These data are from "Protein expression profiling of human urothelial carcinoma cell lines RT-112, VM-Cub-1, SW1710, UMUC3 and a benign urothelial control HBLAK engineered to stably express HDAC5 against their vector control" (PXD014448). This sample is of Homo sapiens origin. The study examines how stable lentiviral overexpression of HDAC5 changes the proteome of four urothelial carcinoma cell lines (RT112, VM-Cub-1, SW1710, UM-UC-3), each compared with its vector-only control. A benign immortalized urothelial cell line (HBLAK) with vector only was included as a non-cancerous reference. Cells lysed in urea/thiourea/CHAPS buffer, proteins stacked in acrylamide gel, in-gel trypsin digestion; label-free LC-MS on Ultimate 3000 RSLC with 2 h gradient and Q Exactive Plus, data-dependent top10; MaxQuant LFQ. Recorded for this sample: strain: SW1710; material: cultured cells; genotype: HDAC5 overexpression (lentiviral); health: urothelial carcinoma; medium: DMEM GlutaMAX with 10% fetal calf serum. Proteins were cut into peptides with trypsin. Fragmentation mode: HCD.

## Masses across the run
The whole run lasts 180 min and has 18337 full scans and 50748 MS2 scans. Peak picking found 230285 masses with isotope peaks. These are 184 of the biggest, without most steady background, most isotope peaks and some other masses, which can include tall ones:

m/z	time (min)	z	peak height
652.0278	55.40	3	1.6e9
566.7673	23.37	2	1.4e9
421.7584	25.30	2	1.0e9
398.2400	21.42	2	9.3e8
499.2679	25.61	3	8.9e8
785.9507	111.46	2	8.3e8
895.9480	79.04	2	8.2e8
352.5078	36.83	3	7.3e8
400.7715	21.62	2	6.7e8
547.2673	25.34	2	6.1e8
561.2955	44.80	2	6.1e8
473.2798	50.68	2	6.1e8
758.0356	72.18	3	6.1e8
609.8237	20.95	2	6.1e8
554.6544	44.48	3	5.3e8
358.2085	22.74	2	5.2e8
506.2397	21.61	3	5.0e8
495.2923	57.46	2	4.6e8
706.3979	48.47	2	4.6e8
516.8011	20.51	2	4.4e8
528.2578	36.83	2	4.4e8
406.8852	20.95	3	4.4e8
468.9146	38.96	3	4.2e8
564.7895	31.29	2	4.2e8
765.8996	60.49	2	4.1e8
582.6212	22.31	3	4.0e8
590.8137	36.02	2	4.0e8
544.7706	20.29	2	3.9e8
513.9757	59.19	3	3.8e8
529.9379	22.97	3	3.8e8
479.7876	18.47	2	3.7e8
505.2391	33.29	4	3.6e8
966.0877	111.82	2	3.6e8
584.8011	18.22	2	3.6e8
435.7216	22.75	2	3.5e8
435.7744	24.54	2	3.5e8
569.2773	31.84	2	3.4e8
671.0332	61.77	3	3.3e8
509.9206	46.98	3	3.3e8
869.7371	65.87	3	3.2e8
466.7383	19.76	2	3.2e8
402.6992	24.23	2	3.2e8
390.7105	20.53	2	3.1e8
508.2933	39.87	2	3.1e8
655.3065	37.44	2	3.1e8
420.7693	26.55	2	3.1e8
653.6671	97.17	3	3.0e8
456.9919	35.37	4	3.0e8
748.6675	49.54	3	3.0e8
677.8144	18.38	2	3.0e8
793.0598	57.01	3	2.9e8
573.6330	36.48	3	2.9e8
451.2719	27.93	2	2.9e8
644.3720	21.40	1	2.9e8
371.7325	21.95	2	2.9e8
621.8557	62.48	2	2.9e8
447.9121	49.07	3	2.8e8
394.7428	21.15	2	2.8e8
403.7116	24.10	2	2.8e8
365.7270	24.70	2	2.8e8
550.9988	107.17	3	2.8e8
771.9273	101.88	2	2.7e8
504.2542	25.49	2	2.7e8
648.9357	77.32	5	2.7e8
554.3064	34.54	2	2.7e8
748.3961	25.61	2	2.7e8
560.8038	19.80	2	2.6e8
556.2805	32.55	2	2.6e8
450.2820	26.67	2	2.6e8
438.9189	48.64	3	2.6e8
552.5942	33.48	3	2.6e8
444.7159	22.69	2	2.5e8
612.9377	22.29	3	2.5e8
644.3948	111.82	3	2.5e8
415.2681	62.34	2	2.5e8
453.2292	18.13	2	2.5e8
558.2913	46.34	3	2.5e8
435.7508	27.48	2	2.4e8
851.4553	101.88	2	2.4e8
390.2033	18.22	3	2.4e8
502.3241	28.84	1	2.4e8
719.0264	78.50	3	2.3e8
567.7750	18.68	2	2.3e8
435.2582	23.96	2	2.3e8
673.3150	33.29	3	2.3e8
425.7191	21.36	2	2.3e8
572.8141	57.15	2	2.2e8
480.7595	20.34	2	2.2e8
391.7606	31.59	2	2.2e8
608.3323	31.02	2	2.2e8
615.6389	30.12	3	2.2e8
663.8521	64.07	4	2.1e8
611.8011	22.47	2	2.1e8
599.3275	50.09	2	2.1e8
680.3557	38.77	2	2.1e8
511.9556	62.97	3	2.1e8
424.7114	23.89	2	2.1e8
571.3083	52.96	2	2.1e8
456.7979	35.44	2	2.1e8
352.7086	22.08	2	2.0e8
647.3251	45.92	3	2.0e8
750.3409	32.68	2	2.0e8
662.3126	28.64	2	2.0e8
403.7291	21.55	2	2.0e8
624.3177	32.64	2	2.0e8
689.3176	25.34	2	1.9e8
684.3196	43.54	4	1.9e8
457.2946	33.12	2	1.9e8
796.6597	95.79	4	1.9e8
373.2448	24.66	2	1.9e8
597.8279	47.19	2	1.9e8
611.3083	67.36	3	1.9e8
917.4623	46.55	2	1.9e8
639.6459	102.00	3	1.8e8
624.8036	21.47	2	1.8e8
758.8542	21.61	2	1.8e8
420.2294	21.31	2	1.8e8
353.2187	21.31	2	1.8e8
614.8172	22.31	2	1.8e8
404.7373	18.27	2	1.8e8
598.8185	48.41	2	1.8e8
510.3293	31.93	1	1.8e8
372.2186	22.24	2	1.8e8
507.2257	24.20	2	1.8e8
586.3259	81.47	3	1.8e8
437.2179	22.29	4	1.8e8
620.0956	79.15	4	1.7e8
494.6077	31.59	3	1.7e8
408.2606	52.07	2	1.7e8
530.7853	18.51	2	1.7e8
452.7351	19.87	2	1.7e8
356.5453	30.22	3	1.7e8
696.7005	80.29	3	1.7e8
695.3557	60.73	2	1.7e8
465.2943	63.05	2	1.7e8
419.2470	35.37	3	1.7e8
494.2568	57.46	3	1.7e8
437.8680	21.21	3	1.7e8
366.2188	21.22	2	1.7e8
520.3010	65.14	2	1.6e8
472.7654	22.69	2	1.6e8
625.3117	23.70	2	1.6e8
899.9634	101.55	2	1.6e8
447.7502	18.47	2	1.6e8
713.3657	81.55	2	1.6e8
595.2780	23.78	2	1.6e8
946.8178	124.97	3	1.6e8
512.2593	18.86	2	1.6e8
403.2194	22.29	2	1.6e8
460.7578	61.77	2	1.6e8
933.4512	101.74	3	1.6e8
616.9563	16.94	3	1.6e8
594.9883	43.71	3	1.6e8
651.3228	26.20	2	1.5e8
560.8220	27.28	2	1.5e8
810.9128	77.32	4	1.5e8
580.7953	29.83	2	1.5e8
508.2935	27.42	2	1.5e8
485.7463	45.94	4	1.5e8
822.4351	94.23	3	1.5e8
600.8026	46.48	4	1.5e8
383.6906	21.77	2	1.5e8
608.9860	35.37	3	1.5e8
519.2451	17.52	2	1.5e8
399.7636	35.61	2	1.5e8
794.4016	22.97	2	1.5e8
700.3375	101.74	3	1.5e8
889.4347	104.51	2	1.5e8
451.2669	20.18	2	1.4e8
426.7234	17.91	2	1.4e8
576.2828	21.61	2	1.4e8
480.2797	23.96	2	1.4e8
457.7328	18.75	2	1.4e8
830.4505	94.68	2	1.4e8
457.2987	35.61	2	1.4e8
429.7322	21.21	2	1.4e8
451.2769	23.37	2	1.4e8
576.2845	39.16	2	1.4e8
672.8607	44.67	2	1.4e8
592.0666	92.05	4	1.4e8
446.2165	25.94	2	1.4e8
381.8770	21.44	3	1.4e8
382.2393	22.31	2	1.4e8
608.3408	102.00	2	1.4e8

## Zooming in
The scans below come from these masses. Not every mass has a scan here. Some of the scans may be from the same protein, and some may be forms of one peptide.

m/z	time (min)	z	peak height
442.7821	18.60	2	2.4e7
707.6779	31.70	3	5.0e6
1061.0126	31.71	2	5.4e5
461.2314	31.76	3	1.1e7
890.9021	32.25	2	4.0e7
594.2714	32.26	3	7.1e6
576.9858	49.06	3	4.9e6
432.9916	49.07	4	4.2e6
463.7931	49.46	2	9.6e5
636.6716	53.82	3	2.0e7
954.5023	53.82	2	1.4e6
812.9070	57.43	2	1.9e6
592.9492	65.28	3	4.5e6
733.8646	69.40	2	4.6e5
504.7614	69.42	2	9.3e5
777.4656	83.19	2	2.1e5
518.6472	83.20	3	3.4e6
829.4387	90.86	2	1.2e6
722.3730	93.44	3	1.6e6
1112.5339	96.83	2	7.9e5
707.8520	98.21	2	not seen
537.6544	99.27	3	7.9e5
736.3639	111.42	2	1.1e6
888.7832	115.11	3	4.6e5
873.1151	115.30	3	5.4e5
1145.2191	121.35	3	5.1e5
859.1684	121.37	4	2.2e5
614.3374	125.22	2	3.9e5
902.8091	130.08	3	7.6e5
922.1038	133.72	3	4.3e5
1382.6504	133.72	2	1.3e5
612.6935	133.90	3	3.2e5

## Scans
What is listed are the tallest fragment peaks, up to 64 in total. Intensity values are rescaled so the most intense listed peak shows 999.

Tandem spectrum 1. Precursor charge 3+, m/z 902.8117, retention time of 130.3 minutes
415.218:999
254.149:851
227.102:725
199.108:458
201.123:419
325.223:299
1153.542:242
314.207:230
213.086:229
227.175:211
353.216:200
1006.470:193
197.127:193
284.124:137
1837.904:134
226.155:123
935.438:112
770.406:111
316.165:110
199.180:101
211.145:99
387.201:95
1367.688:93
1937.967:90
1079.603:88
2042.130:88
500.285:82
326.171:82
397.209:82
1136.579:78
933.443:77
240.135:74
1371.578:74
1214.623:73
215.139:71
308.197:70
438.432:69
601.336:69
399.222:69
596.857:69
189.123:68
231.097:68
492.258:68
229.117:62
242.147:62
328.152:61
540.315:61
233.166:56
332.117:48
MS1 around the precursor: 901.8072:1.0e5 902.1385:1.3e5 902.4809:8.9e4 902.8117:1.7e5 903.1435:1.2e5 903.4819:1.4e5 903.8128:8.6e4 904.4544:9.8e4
Putative peptide: ETLPPVYALELLTIFAWEQGC(+57.02)KK (prob. 0.90)
Ions assigned:
- 213.09: b2-H2O
- 231.10: b2
- 326.17: b3-H2O
- 492.26: y4
- 935.44: y7
- 1006.47: y8
- 1153.54: y9

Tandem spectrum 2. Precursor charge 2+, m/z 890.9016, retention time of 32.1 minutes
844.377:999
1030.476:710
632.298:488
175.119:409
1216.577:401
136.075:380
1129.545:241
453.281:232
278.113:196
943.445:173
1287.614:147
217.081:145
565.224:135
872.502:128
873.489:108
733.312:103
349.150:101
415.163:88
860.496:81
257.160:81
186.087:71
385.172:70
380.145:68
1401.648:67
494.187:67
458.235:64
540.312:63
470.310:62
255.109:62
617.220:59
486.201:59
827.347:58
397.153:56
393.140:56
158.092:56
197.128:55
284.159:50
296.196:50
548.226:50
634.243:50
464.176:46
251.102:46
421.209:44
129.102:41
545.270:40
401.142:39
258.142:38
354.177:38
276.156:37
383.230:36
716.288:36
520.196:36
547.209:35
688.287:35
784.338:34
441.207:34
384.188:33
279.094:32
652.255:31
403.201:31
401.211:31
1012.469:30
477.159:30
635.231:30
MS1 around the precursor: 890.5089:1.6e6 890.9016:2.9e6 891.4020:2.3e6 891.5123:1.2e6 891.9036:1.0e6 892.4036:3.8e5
Putative peptide: TDYNASVSVPDSSGPER (prob. 0.99)
Ions assigned:
- 136.08: imm. Y
- 158.09: y1-NH3
- 175.12: y1
- 186.09: internal-NA
- 197.13: internal-VP
- 217.08: b2
- 251.10: internal-DY-CO
- 258.14: internal-ASV
- 278.11: internal-YN
- 279.09: internal-DY
- 284.16: internal-SVP
- 349.15: internal-YNA
- 380.15: b3
- 383.23: internal-VSVP
- 384.19: y3-NH3
- 393.14: internal-DYN
- 401.21: y3
- 441.21: y4-NH3
- 458.24: y4
- 464.18: internal-DYNA
- 477.16: b4-NH3
- 494.19: b4
- 545.27: y5
- 547.21: b5-H2O
- 565.22: b5
- 632.30: y6
- 634.24: b6-H2O
- 635.23: b6-NH3
- 652.26: b6
- 733.31: b7-H2O
- 827.35: y8-NH3
- 844.38: y8
- 943.45: y9
- 1012.47: y10-H2O
- 1030.48: y10
- 1129.55: y11
- 1216.58: y12
- 1287.61: y13
- 1401.65: y14

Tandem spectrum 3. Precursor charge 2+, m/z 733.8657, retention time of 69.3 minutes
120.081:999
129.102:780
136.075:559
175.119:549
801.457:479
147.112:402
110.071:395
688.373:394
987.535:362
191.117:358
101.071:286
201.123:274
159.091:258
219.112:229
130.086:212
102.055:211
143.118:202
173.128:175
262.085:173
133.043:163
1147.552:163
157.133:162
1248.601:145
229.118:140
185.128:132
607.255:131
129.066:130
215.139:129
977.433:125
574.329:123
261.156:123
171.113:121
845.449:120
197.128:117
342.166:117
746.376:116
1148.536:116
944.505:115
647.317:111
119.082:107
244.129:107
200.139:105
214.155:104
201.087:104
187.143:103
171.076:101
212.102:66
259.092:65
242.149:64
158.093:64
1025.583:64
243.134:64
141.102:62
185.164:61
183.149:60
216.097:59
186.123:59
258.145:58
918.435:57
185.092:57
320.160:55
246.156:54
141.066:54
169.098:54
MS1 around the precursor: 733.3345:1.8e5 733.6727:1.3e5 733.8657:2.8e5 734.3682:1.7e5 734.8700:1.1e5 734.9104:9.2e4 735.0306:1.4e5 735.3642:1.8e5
Putative peptide: AFTC(+57.02)WINSQLAR (prob. 0.99)
Ions assigned:
- 101.07: imm. Q
- 120.08: imm. F
- 133.04: imm. C(cam)
- 158.09: y1-NH3
- 159.09: imm. W
- 175.12: y1
- 191.12: a2
- 219.11: b2
- 246.16: y2
- 320.16: b3
- 574.33: y5
- 688.37: y6
- 801.46: y7
- 987.54: y8

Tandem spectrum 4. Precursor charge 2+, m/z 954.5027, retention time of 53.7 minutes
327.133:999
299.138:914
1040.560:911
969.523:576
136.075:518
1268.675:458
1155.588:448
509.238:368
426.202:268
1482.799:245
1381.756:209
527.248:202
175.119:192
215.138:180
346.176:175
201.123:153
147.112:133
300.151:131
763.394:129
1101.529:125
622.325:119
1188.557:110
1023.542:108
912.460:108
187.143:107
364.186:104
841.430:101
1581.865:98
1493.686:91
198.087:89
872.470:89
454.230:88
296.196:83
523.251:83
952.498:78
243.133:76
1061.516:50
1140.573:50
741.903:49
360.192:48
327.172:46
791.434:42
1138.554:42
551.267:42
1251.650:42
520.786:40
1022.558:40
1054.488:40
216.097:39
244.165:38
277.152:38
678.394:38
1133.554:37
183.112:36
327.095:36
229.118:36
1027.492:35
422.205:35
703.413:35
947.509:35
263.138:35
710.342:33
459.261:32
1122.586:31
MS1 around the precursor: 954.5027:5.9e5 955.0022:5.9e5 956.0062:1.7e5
Putative peptide: YYVTIIDAPGHRDFIK (prob. 0.99)
Ions assigned:
- 136.08: imm. Y
- 147.11: y1
- 183.11: internal-VT-H2O
- 187.14: internal-TI-CO
- 201.12: internal-VT
- 215.14: internal-TI
- 229.12: internal-ID
- 263.14: internal-YV
- 299.14: a2
- 327.13: b2
- 346.18: internal-YVT-H2O
- 364.19: internal-YVT
- 426.20: b3
- 509.24: b4-H2O
- 520.79: y9^2
- 527.25: b4
- 622.33: b5-H2O
- 678.39: y5
- 741.90: y13^2
- 791.43: y14^2
- 872.47: y7
- 952.50: y8-NH3
- 969.52: y8
- 1022.56: y9-H2O
- 1023.54: y9-NH3
- 1040.56: y9
- 1138.55: y10-NH3
- 1155.59: y10
- 1251.65: y11-NH3
- 1268.68: y11
- 1381.76: y12
- 1482.80: y13
- 1581.87: y14

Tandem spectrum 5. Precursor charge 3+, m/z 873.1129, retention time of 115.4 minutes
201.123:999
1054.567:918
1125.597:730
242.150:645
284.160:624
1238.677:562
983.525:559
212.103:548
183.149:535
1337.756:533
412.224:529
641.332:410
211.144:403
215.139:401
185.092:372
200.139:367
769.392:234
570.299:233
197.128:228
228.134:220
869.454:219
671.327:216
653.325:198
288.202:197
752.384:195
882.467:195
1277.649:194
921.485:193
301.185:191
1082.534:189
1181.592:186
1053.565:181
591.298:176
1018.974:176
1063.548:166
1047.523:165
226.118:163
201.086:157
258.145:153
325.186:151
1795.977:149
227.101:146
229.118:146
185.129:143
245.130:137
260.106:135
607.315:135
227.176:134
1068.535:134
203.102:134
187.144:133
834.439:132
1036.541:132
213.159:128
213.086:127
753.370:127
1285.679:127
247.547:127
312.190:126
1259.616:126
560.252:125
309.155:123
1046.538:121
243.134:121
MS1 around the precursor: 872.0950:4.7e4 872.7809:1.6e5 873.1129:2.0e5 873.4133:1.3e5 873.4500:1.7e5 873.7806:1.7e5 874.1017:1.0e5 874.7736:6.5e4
Putative peptide: no reliable match

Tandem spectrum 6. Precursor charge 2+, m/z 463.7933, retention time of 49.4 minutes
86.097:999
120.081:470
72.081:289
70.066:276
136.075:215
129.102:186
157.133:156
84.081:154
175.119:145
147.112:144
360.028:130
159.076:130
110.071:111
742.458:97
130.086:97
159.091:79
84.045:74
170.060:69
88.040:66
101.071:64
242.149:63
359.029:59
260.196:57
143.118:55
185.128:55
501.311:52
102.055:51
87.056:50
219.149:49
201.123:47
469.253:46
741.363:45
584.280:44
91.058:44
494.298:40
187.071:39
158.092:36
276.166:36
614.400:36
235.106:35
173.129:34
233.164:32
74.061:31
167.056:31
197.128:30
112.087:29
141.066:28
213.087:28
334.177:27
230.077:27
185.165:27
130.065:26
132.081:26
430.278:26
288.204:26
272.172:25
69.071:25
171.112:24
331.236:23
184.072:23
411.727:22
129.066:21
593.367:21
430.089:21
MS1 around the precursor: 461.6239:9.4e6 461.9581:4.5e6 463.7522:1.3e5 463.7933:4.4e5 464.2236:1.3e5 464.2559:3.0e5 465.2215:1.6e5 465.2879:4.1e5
Putative peptide: ALGALAAALR (prob. 0.99)
Ions assigned:
- 86.10: imm. L/I
- 112.09: imm. R-NH3
- 157.13: a2
- 158.09: y1-NH3
- 175.12: y1
- 185.13: b2
- 242.15: b3
- 288.20: y2
- 430.28: y4
- 501.31: y5
- 614.40: y6
- 742.46: y8

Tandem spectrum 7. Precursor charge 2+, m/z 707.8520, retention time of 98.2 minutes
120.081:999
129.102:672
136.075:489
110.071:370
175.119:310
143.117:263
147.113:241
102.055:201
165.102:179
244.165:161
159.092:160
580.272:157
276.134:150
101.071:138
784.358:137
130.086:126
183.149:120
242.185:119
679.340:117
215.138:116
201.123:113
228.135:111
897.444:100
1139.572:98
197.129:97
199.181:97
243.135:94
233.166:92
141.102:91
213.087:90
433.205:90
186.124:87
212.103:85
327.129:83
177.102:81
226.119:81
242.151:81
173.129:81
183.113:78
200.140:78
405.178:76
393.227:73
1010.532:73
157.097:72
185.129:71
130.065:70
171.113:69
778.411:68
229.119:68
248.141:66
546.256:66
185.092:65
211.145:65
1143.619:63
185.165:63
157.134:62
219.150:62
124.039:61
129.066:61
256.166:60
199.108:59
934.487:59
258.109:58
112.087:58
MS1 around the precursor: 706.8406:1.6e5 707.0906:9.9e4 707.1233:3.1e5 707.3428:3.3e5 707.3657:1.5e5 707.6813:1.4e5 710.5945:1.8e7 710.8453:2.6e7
Putative peptide: FQELIFEDFAR (prob. 0.99)
Ions assigned:
- 101.07: imm. Q
- 102.06: imm. E
- 112.09: imm. R-NH3
- 120.08: imm. F
- 175.12: y1
- 248.14: a2
- 276.13: b2
- 393.23: y3
- 405.18: b3
- 778.41: b6
- 784.36: y6
- 897.44: y7
- 1010.53: y8
- 1139.57: y9

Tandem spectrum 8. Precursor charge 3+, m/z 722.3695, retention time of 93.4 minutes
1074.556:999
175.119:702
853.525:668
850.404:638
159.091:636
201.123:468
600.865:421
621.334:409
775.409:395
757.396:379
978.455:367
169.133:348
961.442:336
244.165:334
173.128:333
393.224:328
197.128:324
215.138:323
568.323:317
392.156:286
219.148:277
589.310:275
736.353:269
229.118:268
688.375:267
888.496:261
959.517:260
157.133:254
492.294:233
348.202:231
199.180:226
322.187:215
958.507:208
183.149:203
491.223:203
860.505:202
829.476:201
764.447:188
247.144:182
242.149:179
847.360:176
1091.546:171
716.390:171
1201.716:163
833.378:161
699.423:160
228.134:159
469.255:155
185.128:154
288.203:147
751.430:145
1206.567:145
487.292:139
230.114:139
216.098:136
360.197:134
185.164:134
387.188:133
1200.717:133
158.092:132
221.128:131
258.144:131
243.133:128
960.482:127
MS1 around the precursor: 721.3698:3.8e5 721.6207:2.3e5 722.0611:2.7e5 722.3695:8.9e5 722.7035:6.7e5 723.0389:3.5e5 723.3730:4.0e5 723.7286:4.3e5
Putative peptide: GRVFEVSLADLQNDEVAFR (prob. 0.99)
Ions assigned:
- 157.13: internal-LA-CO
- 158.09: y1-NH3
- 173.13: internal-SL-CO
- 175.12: y1
- 185.13: internal-LA
- 201.12: internal-SL
- 219.15: internal-VF-CO
- 229.12: internal-EV
- 242.15: internal-LQ
- 247.14: internal-VF
- 322.19: y2
- 387.19: internal-SLAD
- 393.22: y3
- 492.29: y4
- 589.31: b5
- 621.33: y5
- 688.38: b6
- 736.35: y6
- 757.40: b7-H2O
- 775.41: b7
- 833.38: y7-NH3
- 850.40: y7
- 888.50: b8
- 959.52: b9
- 961.44: y8-NH3
- 978.46: y8
- 1074.56: b10
- 1091.55: y9
- 1206.57: y10

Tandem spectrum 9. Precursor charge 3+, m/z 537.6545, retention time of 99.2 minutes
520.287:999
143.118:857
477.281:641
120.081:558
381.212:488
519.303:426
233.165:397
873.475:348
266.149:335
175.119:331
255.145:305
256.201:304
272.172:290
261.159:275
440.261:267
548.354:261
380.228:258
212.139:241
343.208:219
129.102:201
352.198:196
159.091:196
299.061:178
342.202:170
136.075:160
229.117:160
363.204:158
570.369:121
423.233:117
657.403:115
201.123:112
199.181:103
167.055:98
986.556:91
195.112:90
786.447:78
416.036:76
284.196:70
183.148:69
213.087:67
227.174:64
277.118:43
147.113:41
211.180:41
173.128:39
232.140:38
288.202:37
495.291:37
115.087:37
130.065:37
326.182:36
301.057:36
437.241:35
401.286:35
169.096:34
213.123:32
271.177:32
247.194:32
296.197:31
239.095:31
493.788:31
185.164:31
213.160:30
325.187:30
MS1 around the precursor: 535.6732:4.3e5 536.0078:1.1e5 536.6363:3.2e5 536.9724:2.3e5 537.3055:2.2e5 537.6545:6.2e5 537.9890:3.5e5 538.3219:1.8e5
Putative peptide: (+57.02)-IILDLISESPIKGR (prob. 0.60)
Ions assigned:
- 143.12: a1
- 175.12: y1
- 232.14: y2
- 256.20: a2
- 284.20: b2
- 342.20: internal-ILD
- 343.21: y3-NH3
- 437.24: y8^2
- 493.79: y9^2
- 570.37: y5
- 657.40: y6
- 786.45: y7
- 873.48: y8
- 986.56: y9

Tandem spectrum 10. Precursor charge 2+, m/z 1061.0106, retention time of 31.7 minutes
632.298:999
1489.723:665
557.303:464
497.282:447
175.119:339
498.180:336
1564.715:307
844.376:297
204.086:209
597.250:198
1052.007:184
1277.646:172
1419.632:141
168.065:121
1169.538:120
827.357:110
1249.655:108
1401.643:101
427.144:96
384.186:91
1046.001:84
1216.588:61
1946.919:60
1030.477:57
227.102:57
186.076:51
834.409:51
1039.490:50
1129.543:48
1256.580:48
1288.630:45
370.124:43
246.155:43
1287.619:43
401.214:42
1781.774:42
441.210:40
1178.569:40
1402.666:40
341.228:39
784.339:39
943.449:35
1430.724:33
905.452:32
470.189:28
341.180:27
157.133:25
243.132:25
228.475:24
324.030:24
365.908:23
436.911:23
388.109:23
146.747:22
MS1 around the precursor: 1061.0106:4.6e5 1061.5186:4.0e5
Relative to scan 2, the neutral mass is about 340.22 Da heavier. The peaks in common include that scan's y6, y8, y9, y10, y11, y12, y13 and y14. Shifted by that mass: scan 2's b2 to 557.30 (b5 here), b4 to 834.41 (b7 here), b5 to 905.45 (b8 here).
Putative peptide: ALRTDYNASVSVPDSSGPER (prob. 0.99)
Ions assigned:
- 157.13: a2
- 175.12: y1
- 227.10: internal-PE
- 341.23: b3
- 384.19: y3-NH3
- 401.21: y3
- 441.21: y4-NH3
- 557.30: b5
- 632.30: y6
- 827.36: y8-NH3
- 834.41: b7
- 844.38: y8
- 905.45: b8
- 943.45: y9
- 1030.48: y10
- 1052.01: precursor-H2O^2
- 1129.54: y11
- 1178.57: b11
- 1216.59: y12
- 1249.66: a12
- 1277.65: b12
- 1287.62: y13
- 1288.63: y13 13C
- 1401.64: y14
- 1489.72: b14
- 1564.72: y15
- 1946.92: b19

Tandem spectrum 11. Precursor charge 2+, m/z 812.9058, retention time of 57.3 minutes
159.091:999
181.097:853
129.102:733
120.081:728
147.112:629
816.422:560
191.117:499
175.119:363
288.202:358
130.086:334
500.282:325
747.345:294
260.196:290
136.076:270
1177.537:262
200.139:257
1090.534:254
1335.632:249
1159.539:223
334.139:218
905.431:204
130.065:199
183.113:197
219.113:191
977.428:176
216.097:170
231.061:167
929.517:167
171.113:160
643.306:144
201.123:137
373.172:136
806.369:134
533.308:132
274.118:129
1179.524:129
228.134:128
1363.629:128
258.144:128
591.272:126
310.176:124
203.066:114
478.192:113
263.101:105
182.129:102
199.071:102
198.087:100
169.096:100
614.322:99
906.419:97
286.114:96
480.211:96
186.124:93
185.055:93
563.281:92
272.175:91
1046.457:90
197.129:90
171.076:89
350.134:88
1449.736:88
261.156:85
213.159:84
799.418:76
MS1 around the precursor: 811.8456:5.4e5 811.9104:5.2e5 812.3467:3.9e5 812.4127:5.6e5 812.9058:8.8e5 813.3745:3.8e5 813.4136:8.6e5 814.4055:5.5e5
Putative peptide: unknown

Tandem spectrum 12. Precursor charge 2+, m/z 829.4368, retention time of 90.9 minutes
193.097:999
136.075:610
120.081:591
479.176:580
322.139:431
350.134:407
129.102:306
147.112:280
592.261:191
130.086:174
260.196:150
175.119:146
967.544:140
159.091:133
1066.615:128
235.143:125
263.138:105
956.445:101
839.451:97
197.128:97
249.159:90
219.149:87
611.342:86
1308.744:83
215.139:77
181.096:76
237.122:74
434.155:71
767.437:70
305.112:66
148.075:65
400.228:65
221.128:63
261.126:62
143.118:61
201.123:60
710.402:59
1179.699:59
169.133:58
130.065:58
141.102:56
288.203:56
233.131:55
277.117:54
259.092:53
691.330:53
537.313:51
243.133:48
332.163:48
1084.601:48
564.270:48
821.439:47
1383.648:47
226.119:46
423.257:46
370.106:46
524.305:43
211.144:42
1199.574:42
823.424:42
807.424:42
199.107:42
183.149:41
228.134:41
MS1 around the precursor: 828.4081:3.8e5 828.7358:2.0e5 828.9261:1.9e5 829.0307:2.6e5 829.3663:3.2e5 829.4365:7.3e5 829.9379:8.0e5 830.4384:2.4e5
Putative peptide: (+57.02)-YEEIVKEVSTYIK (prob. 0.75)
Ions assigned:
- 129.10: y1-H2O
- 130.09: y1-NH3
- 136.08: imm. Y
- 147.11: y1
- 193.10: a1
- 215.14: internal-EI-CO
- 243.13: internal-EI
- 259.09: internal-EE
- 260.20: y2
- 322.14: a2
- 350.13: b2
- 423.26: y3
- 479.18: b3
- 524.31: y4
- 564.27: a4
- 592.26: b4
- 611.34: y5
- 691.33: b5
- 710.40: y6
- 821.44: y7-H2O
- 839.45: y7
- 967.54: y8
- 1066.62: y9
- 1179.70: y10
- 1308.74: y11

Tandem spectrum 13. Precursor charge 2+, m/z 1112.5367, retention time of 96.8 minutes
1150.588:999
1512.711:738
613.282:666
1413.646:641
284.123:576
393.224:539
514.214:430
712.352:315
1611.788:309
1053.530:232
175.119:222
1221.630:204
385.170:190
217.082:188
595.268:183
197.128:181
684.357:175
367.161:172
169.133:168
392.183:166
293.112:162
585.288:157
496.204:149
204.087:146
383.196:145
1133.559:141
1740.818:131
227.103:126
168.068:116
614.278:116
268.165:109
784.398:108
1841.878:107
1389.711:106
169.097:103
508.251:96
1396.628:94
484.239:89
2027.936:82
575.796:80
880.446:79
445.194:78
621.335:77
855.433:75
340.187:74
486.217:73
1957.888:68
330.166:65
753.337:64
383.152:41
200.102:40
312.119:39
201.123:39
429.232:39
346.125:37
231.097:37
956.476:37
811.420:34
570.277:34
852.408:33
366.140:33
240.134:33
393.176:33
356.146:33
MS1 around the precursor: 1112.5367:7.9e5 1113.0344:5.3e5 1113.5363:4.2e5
Putative peptide: (+42.01)-STVLEM(+15.99)RNAESHVVPEDPR (prob. 0.30)
Ions assigned:
- 175.12: y1
- 231.10: b2
- 330.17: b3
- 595.27: b10^2
- 613.28: y5
- 712.35: y6
- 811.42: y7
- 1396.63: b12-NH3
- 1413.65: b12
- 1512.71: b13
- 1611.79: b14

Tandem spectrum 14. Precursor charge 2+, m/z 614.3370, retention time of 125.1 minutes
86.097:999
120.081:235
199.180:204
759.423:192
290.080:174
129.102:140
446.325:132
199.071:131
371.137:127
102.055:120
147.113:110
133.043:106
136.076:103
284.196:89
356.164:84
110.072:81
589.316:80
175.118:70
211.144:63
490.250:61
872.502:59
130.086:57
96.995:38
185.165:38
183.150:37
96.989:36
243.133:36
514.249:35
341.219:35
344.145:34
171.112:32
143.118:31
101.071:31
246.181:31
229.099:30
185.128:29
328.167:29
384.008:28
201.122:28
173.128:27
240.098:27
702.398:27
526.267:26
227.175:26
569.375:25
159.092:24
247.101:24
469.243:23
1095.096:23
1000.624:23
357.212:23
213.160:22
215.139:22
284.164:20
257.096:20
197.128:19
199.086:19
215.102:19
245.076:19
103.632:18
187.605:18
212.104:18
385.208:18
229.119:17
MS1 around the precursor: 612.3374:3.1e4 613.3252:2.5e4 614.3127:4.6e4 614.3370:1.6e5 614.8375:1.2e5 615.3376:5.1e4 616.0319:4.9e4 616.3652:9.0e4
Putative peptide: C(+39.99)LVLGLVDEVK (prob. 0.75)
Ions assigned:
- 86.10: imm. L/I
- 102.06: imm. E
- 129.10: y1-H2O
- 130.09: y1-NH3
- 143.12: internal-LG-CO
- 147.11: y1
- 171.11: internal-LG
- 185.17: internal-LV-CO
- 201.12: internal-EV-CO
- 213.16: internal-LV
- 215.10: internal-VD
- 229.10: a2
- 229.12: internal-EV
- 245.08: internal-DE
- 246.18: y2
- 257.10: b2
- 284.20: internal-LGL
- 328.17: a3
- 344.15: internal-VDE
- 356.16: b3
- 357.21: y3-H2O
- 385.21: internal-GLVD
- 469.24: b4
- 490.25: y4
- 526.27: b5
- 589.32: y5
- 702.40: y6
- 759.42: y7
- 872.50: y8

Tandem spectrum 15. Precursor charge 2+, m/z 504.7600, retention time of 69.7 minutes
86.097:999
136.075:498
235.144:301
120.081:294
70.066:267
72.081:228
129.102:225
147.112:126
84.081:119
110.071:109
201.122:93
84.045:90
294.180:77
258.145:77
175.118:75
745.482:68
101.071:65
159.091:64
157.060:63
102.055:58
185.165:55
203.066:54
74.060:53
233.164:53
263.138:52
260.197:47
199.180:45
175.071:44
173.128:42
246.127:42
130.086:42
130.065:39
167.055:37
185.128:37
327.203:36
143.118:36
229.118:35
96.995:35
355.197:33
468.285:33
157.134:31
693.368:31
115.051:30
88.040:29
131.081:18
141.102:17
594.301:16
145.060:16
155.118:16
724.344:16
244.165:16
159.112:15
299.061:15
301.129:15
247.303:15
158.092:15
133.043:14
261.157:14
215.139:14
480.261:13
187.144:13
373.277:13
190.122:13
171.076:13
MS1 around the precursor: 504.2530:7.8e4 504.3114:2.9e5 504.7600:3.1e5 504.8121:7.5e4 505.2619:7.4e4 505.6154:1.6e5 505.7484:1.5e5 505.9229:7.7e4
Putative peptide: SDLVNWFK (prob. 0.99)
Ions assigned:
- 72.08: imm. V
- 84.08: imm. K-NH3
- 86.10: imm. L/I
- 88.04: imm. D
- 120.08: imm. F
- 129.10: y1-H2O
- 130.09: y1-NH3
- 147.11: y1
- 159.09: imm. W
- 175.07: a2
- 203.07: b2
- 294.18: y2
- 327.20: internal-LVN
- 480.26: y3
- 594.30: y4
- 693.37: y5

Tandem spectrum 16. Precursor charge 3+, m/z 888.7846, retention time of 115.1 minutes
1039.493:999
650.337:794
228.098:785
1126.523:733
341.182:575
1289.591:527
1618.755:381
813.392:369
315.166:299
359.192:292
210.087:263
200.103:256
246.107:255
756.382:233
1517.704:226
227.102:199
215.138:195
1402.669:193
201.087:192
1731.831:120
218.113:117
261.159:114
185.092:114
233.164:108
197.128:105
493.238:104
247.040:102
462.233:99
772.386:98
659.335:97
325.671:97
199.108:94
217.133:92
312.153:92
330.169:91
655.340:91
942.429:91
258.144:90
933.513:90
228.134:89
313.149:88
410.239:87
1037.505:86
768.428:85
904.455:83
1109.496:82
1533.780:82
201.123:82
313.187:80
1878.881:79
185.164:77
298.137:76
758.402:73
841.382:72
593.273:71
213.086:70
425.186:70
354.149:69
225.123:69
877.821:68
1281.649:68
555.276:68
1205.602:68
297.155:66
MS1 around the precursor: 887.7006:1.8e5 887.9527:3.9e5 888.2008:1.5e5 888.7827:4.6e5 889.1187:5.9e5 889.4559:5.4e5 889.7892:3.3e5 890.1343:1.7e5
Putative peptide: (+57.02)-STLINSLFLTDLYSPEYPGPSHR (prob. 0.70)
Ions assigned:
- 185.09: internal-SP
- 197.13: internal-TL-H2O
- 199.11: internal-PE-CO
- 201.12: internal-SL
- 215.14: internal-TL
- 218.11: a2
- 227.10: internal-PE
- 228.10: b2-H2O
- 228.13: internal-IN
- 233.16: internal-LF-CO
- 246.11: b2
- 261.16: internal-LF
- 297.16: internal-INS-H2O
- 315.17: internal-INS
- 325.67: y6^2
- 341.18: b3-H2O
- 359.19: b3
- 462.23: internal-NSLF
- 650.34: y6
- 655.34: b6-H2O
- 768.43: b7-H2O
- 813.39: y7
- 933.51: b8
- 942.43: y8
- 1039.49: y9
- 1109.50: y10-NH3
- 1126.52: y10
- 1289.59: y11
- 1402.67: y12
- 1517.70: y13
- 1618.76: y14
- 1731.83: y15
- 1878.88: y16

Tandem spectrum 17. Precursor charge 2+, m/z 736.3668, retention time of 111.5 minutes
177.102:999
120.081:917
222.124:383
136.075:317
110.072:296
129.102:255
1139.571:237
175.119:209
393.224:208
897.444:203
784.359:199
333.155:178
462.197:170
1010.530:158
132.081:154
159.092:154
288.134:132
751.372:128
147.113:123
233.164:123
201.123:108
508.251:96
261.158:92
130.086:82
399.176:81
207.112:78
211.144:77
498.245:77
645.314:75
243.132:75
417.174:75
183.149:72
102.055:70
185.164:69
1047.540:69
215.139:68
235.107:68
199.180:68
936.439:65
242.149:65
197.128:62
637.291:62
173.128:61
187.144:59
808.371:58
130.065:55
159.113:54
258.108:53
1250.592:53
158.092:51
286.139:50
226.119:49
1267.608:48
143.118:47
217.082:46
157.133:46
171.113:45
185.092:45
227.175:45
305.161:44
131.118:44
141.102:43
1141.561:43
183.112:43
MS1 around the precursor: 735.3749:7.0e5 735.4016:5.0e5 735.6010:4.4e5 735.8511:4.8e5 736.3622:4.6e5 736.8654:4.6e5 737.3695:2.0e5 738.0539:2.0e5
Relative to scan 7, this peptide measures about 57.03 Da heavier. Shared peaks include that scan's y1, y3, y6, y7, y8 and y9. Shifted by that mass: scan 7's b2 to 333.16, b3 to 462.20.
Putative peptide: (+57.02)-FQELIFEDFAR (prob. 0.75)
Ions assigned:
- 102.06: imm. E
- 120.08: imm. F
- 158.09: y1-NH3
- 175.12: y1
- 177.10: a1
- 199.18: internal-LI-CO
- 215.14: internal-EL-CO
- 227.18: internal-LI
- 233.16: internal-IF-CO
- 243.13: internal-EL
- 258.11: internal-QE
- 261.16: internal-IF
- 305.16: a2
- 333.16: b2
- 393.22: y3
- 462.20: b3
- 508.25: y4
- 637.29: y5
- 784.36: y6
- 897.44: y7
- 1010.53: y8
- 1139.57: y9
- 1250.59: y10-NH3

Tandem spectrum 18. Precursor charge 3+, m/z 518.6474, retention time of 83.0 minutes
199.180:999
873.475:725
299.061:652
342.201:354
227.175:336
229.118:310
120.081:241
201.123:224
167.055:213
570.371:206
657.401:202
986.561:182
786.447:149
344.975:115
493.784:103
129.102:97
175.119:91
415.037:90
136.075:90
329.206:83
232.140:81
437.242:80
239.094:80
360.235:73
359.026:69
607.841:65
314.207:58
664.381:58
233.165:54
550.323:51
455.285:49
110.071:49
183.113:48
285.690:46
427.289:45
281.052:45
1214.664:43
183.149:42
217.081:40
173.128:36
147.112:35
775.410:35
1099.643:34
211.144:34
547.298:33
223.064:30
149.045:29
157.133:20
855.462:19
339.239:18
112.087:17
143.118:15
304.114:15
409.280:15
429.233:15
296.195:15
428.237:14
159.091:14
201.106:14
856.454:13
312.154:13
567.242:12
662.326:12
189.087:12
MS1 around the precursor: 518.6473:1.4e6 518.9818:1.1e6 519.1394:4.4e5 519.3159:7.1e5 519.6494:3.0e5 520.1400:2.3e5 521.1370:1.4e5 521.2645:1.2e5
Putative peptide: IILDLISESPIKGR (prob. 0.99)
Ions assigned:
- 112.09: imm. R-NH3
- 173.13: internal-IS-CO
- 175.12: y1
- 183.11: internal-IS-H2O
- 183.15: internal-PI-CO
- 189.09: internal-SE-CO
- 199.18: a2
- 201.12: internal-IS
- 211.14: internal-PI
- 217.08: internal-SE
- 227.18: b2
- 229.12: internal-LD
- 232.14: y2
- 285.69: y5^2
- 296.20: internal-LIS-H2O
- 304.11: internal-SES
- 314.21: internal-LIS
- 329.21: y6^2
- 339.24: internal-PIK
- 342.20: internal-ILD
- 360.24: y3
- 427.29: a4
- 428.24: y8-H2O^2
- 429.23: internal-DLIS
- 437.24: y8^2
- 455.29: b4
- 493.78: y9^2
- 550.32: y10^2
- 570.37: y5
- 607.84: y11^2
- 657.40: y6
- 664.38: y12^2
- 786.45: y7
- 855.46: y8-H2O
- 856.45: y8-NH3
- 873.48: y8
- 986.56: y9
- 1099.64: y10
- 1214.66: y11

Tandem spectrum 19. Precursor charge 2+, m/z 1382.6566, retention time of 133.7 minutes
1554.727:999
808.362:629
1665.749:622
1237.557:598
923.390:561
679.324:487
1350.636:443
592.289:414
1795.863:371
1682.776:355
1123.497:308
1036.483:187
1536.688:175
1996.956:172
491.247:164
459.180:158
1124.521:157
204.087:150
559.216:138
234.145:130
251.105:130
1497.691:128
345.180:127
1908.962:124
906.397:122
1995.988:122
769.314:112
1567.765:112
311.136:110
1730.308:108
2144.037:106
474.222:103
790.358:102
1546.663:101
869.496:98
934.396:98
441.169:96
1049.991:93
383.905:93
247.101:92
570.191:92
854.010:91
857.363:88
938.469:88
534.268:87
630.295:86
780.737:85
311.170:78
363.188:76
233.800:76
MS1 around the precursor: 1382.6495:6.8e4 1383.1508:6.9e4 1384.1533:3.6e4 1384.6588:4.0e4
Putative peptide: NAADSYFSLLQGFINSLDESTQESK (prob. 0.99)
Ions assigned:
- 234.15: y2
- 251.11: internal-SY
- 311.14: internal-YF
- 345.18: y3-H2O
- 363.19: y3
- 441.17: b5-H2O
- 459.18: b5
- 474.22: y4-NH3
- 491.25: y4
- 592.29: y5
- 679.32: y6
- 769.31: b7
- 790.36: y7-H2O
- 808.36: y7
- 923.39: y8
- 1036.48: y9
- 1123.50: y10
- 1237.56: y11
- 1350.64: y12
- 1497.69: y13
- 1536.69: y14-H2O
- 1554.73: y14
- 1665.75: y15-NH3
- 1682.78: y15
- 1795.86: y16
- 1908.96: y17
- 1995.99: y18

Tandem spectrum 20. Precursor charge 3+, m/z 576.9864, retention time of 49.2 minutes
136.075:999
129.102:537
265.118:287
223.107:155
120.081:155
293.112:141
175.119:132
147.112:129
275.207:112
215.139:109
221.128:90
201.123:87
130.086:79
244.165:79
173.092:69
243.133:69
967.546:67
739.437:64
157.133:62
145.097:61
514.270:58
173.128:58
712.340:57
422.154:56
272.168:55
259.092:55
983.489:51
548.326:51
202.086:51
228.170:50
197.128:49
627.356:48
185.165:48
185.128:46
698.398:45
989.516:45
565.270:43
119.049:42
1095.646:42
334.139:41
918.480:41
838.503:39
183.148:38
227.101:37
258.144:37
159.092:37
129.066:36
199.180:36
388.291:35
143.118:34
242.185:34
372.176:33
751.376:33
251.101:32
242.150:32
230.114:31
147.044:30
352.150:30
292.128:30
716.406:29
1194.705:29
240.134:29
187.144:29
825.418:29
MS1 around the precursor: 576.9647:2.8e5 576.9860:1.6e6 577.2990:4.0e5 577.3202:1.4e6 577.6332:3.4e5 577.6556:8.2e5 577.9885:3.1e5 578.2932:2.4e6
Putative peptide: YEEIVKEVSTYIKK (prob. 0.99)
Ions assigned:
- 129.10: y1-H2O
- 130.09: y1-NH3
- 136.08: imm. Y
- 147.11: y1
- 215.14: internal-EI-CO
- 228.17: internal-VK
- 240.13: internal-KE-H2O
- 242.19: internal-IK
- 243.13: internal-EI
- 258.14: internal-KE
- 259.09: internal-EE
- 265.12: a2
- 275.21: y2
- 293.11: b2
- 334.14: internal-STY-H2O
- 352.15: internal-STY
- 372.18: internal-EEI
- 388.29: y3
- 422.15: b3
- 548.33: y9^2
- 739.44: y6
- 838.50: y7
- 967.55: y8
- 1095.65: y9
- 1194.71: y10

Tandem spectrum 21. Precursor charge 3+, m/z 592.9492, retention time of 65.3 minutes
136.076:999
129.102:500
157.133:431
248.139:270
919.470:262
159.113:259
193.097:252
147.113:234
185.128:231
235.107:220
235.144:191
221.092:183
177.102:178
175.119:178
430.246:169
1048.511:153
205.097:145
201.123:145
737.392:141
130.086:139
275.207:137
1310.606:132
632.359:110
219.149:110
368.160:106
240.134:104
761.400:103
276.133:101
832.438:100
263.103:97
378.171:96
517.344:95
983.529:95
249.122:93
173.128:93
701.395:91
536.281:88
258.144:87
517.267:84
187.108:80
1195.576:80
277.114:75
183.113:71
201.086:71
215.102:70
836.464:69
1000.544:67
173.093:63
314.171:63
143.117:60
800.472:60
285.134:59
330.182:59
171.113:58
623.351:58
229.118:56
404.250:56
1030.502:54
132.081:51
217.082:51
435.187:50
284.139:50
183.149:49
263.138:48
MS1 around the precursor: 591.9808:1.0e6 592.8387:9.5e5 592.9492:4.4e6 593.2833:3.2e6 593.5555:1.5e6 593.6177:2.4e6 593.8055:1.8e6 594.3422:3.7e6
Putative peptide: DLEHSLQMEAYERR (prob. 0.35)
Ions assigned:
- 136.08: imm. Y
- 175.12: y1
- 201.12: a2
- 229.12: b2
- 1195.58: y9
Likely also present: VTFVNFTVTR (2+, m/z 592.33): y5 623.35, y6 737.39, y7 836.46, y8 983.53

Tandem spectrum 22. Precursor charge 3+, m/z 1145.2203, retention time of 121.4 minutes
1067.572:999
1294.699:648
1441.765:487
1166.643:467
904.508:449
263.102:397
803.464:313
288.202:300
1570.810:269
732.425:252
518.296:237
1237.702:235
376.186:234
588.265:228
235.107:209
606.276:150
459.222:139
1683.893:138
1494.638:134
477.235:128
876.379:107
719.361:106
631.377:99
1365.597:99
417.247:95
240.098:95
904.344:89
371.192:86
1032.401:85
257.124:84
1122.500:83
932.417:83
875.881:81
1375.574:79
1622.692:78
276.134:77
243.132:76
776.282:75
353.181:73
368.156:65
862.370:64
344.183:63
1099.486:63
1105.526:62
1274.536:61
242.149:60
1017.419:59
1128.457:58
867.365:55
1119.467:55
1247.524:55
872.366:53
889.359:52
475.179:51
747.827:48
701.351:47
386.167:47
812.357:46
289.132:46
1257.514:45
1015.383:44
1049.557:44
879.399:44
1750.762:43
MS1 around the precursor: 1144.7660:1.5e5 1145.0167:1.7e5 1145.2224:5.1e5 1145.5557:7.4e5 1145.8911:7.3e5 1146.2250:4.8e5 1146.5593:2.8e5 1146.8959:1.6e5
Putative peptide: DFITEIC(+57.02)KDDQEQQLEFGAVYTATITEIR (prob. 0.99)
Ions assigned:
- 235.11: a2
- 242.15: internal-QL
- 243.13: internal-EI
- 257.12: internal-QQ
- 263.10: b2
- 276.13: internal-FGA
- 288.20: y2
- 289.13: internal-C(+57.02)K
- 344.18: internal-ITE
- 353.18: internal-QLE-H2O
- 368.16: internal-QEQ-H2O
- 371.19: internal-QLE
- 376.19: b3
- 386.17: internal-QEQ
- 417.25: y3
- 459.22: b4-H2O
- 477.24: b4
- 518.30: y4
- 588.27: b5-H2O
- 606.28: b5
- 631.38: y5
- 701.35: b6-H2O
- 719.36: b6
- 732.43: y6
- 747.83: b12^2
- 803.46: y7
- 867.37: b14-NH3^2
- 875.88: b14^2
- 876.38: b14^2 13C
- 879.40: b7
- 904.51: y8
- 932.42: b15^2
- 1049.56: y9-H2O
- 1067.57: y9
- 1166.64: y10
- 1294.70: y12
- 1365.60: b11
- 1441.77: y13
- 1494.64: b12
- 1570.81: y14
- 1622.69: b13
- 1683.89: y15
- 1750.76: b14

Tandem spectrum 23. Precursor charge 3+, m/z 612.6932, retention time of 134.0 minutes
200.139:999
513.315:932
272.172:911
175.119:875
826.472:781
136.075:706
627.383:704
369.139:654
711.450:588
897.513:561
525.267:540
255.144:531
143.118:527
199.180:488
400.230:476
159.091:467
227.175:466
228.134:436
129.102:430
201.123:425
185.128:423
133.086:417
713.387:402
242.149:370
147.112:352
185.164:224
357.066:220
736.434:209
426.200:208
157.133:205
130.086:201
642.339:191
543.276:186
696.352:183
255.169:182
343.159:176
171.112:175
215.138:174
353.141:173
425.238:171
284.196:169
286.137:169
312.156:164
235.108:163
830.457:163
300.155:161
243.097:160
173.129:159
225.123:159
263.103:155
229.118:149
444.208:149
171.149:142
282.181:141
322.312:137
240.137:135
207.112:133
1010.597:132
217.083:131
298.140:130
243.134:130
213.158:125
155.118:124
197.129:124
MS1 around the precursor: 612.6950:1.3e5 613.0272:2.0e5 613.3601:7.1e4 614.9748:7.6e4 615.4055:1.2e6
Putative peptide: (+57.02)-GLDTVVALLADVVLQPR (prob. 0.70)
Ions assigned:
- 143.12: internal-VA-CO
- 157.13: internal-AL-CO
- 171.11: internal-VA
- 173.13: internal-TV-CO
- 175.12: y1
- 185.13: internal-AL
- 185.16: internal-VL-CO
- 199.18: internal-LL-CO
- 200.14: a2
- 201.12: internal-TV
- 213.16: internal-VL
- 217.08: internal-DT
- 227.18: internal-LL
- 228.13: b2
- 229.12: internal-LD
- 242.15: internal-LQ
- 255.14: y2-NH3
- 272.17: y2
- 284.20: internal-VAL
- 286.14: internal-ADV
- 300.16: internal-LAD
- 343.16: b3
- 400.23: y3
- 426.20: b4-H2O
- 444.21: b4
- 513.32: y4
- 525.27: b5-H2O
- 543.28: b5
- 642.34: b6
- 711.45: y6
- 713.39: b7
- 826.47: b8
- 897.51: y8
- 1010.60: b10

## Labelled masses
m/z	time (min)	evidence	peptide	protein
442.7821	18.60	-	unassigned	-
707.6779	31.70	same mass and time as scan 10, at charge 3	ALRTDYNASVSVPDSSGPER	HNRNPK
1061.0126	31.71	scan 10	ALRTDYNASVSVPDSSGPER	HNRNPK
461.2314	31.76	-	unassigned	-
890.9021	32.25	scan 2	TDYNASVSVPDSSGPER	HNRNPK
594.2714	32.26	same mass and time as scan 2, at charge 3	TDYNASVSVPDSSGPER	HNRNPK
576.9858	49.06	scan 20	YEEIVKEVSTYIKK	EEF1A1 (or a close relative)
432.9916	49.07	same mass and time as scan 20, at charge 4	YEEIVKEVSTYIKK	EEF1A1 (or a close relative)
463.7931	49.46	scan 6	ALGALAAALR	OAS3
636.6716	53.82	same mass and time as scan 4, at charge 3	YYVTIIDAPGHRDFIK	EEF1A1 (or a close relative)
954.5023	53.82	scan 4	YYVTIIDAPGHRDFIK	EEF1A1 (or a close relative)
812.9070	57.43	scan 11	unassigned	-
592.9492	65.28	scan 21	DLEHSLQMEAYERR (only a guess)	CDC42BPB, if the peptide is right
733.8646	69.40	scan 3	AFTC(+57.02)WINSQLAR	SYNE2
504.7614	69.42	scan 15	SDLVNWFK	NRDC
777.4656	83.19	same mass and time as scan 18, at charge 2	IILDLISESPIKGR	HNRNPK
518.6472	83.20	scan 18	IILDLISESPIKGR	HNRNPK
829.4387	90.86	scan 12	(+57.02)-YEEIVKEVSTYIK (uncertain)	EEF1A1 (or a close relative), if the peptide is right
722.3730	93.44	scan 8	GRVFEVSLADLQNDEVAFR	RPS3A
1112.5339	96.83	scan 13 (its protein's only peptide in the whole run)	(+42.01)-STVLEM(+15.99)RNAESHVVPEDPR (only a guess)	KIDINS220, if the peptide is right (rests on one peptide)
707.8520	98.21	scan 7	FQELIFEDFAR	NIBAN2
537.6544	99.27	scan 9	(+57.02)-IILDLISESPIKGR (uncertain)	HNRNPK, if the peptide is right
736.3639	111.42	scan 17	(+57.02)-FQELIFEDFAR (uncertain)	NIBAN2, if the peptide is right
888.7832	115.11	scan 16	(+57.02)-STLINSLFLTDLYSPEYPGPSHR (uncertain)	SEPTIN7, if the peptide is right
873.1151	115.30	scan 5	unassigned	-
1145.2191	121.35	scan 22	DFITEIC(+57.02)KDDQEQQLEFGAVYTATITEIR	PNPT1
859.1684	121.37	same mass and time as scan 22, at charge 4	DFITEIC(+57.02)KDDQEQQLEFGAVYTATITEIR	PNPT1
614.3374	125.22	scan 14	C(+39.99)LVLGLVDEVK (uncertain)	SYNE2, if the peptide is right
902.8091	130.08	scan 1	ETLPPVYALELLTIFAWEQGC(+57.02)KK	OAS3
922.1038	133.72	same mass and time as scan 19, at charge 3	NAADSYFSLLQGFINSLDESTQESK	BROX
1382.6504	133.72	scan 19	NAADSYFSLLQGFINSLDESTQESK	BROX
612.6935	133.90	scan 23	(+57.02)-GLDTVVALLADVVLQPR (uncertain)	PMPCA, if the peptide is right

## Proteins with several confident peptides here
- Scans 1 and 6: 2 peptides of 2'-5'-oligoadenylate synthase 3 (OAS3, Q9Y6K5). These scans cover residues 32-41 and 221-243 of its 1087 residues.
- Scans 2, 10 and 18: 3 peptides of Heterogeneous nuclear ribonucleoprotein K (HNRNPK, P61978). These scans cover residues 67-86 and 208-221 of its 463 residues. Scan 9 may belong here too.
- Scans 4 and 20: 2 peptides of Elongation factor 1-alpha 1 (EEF1A1, P68104). These scans cover residues 85-100 and 167-180 of its 462 residues. Each could also come from a close relative. Scan 12 may belong here too.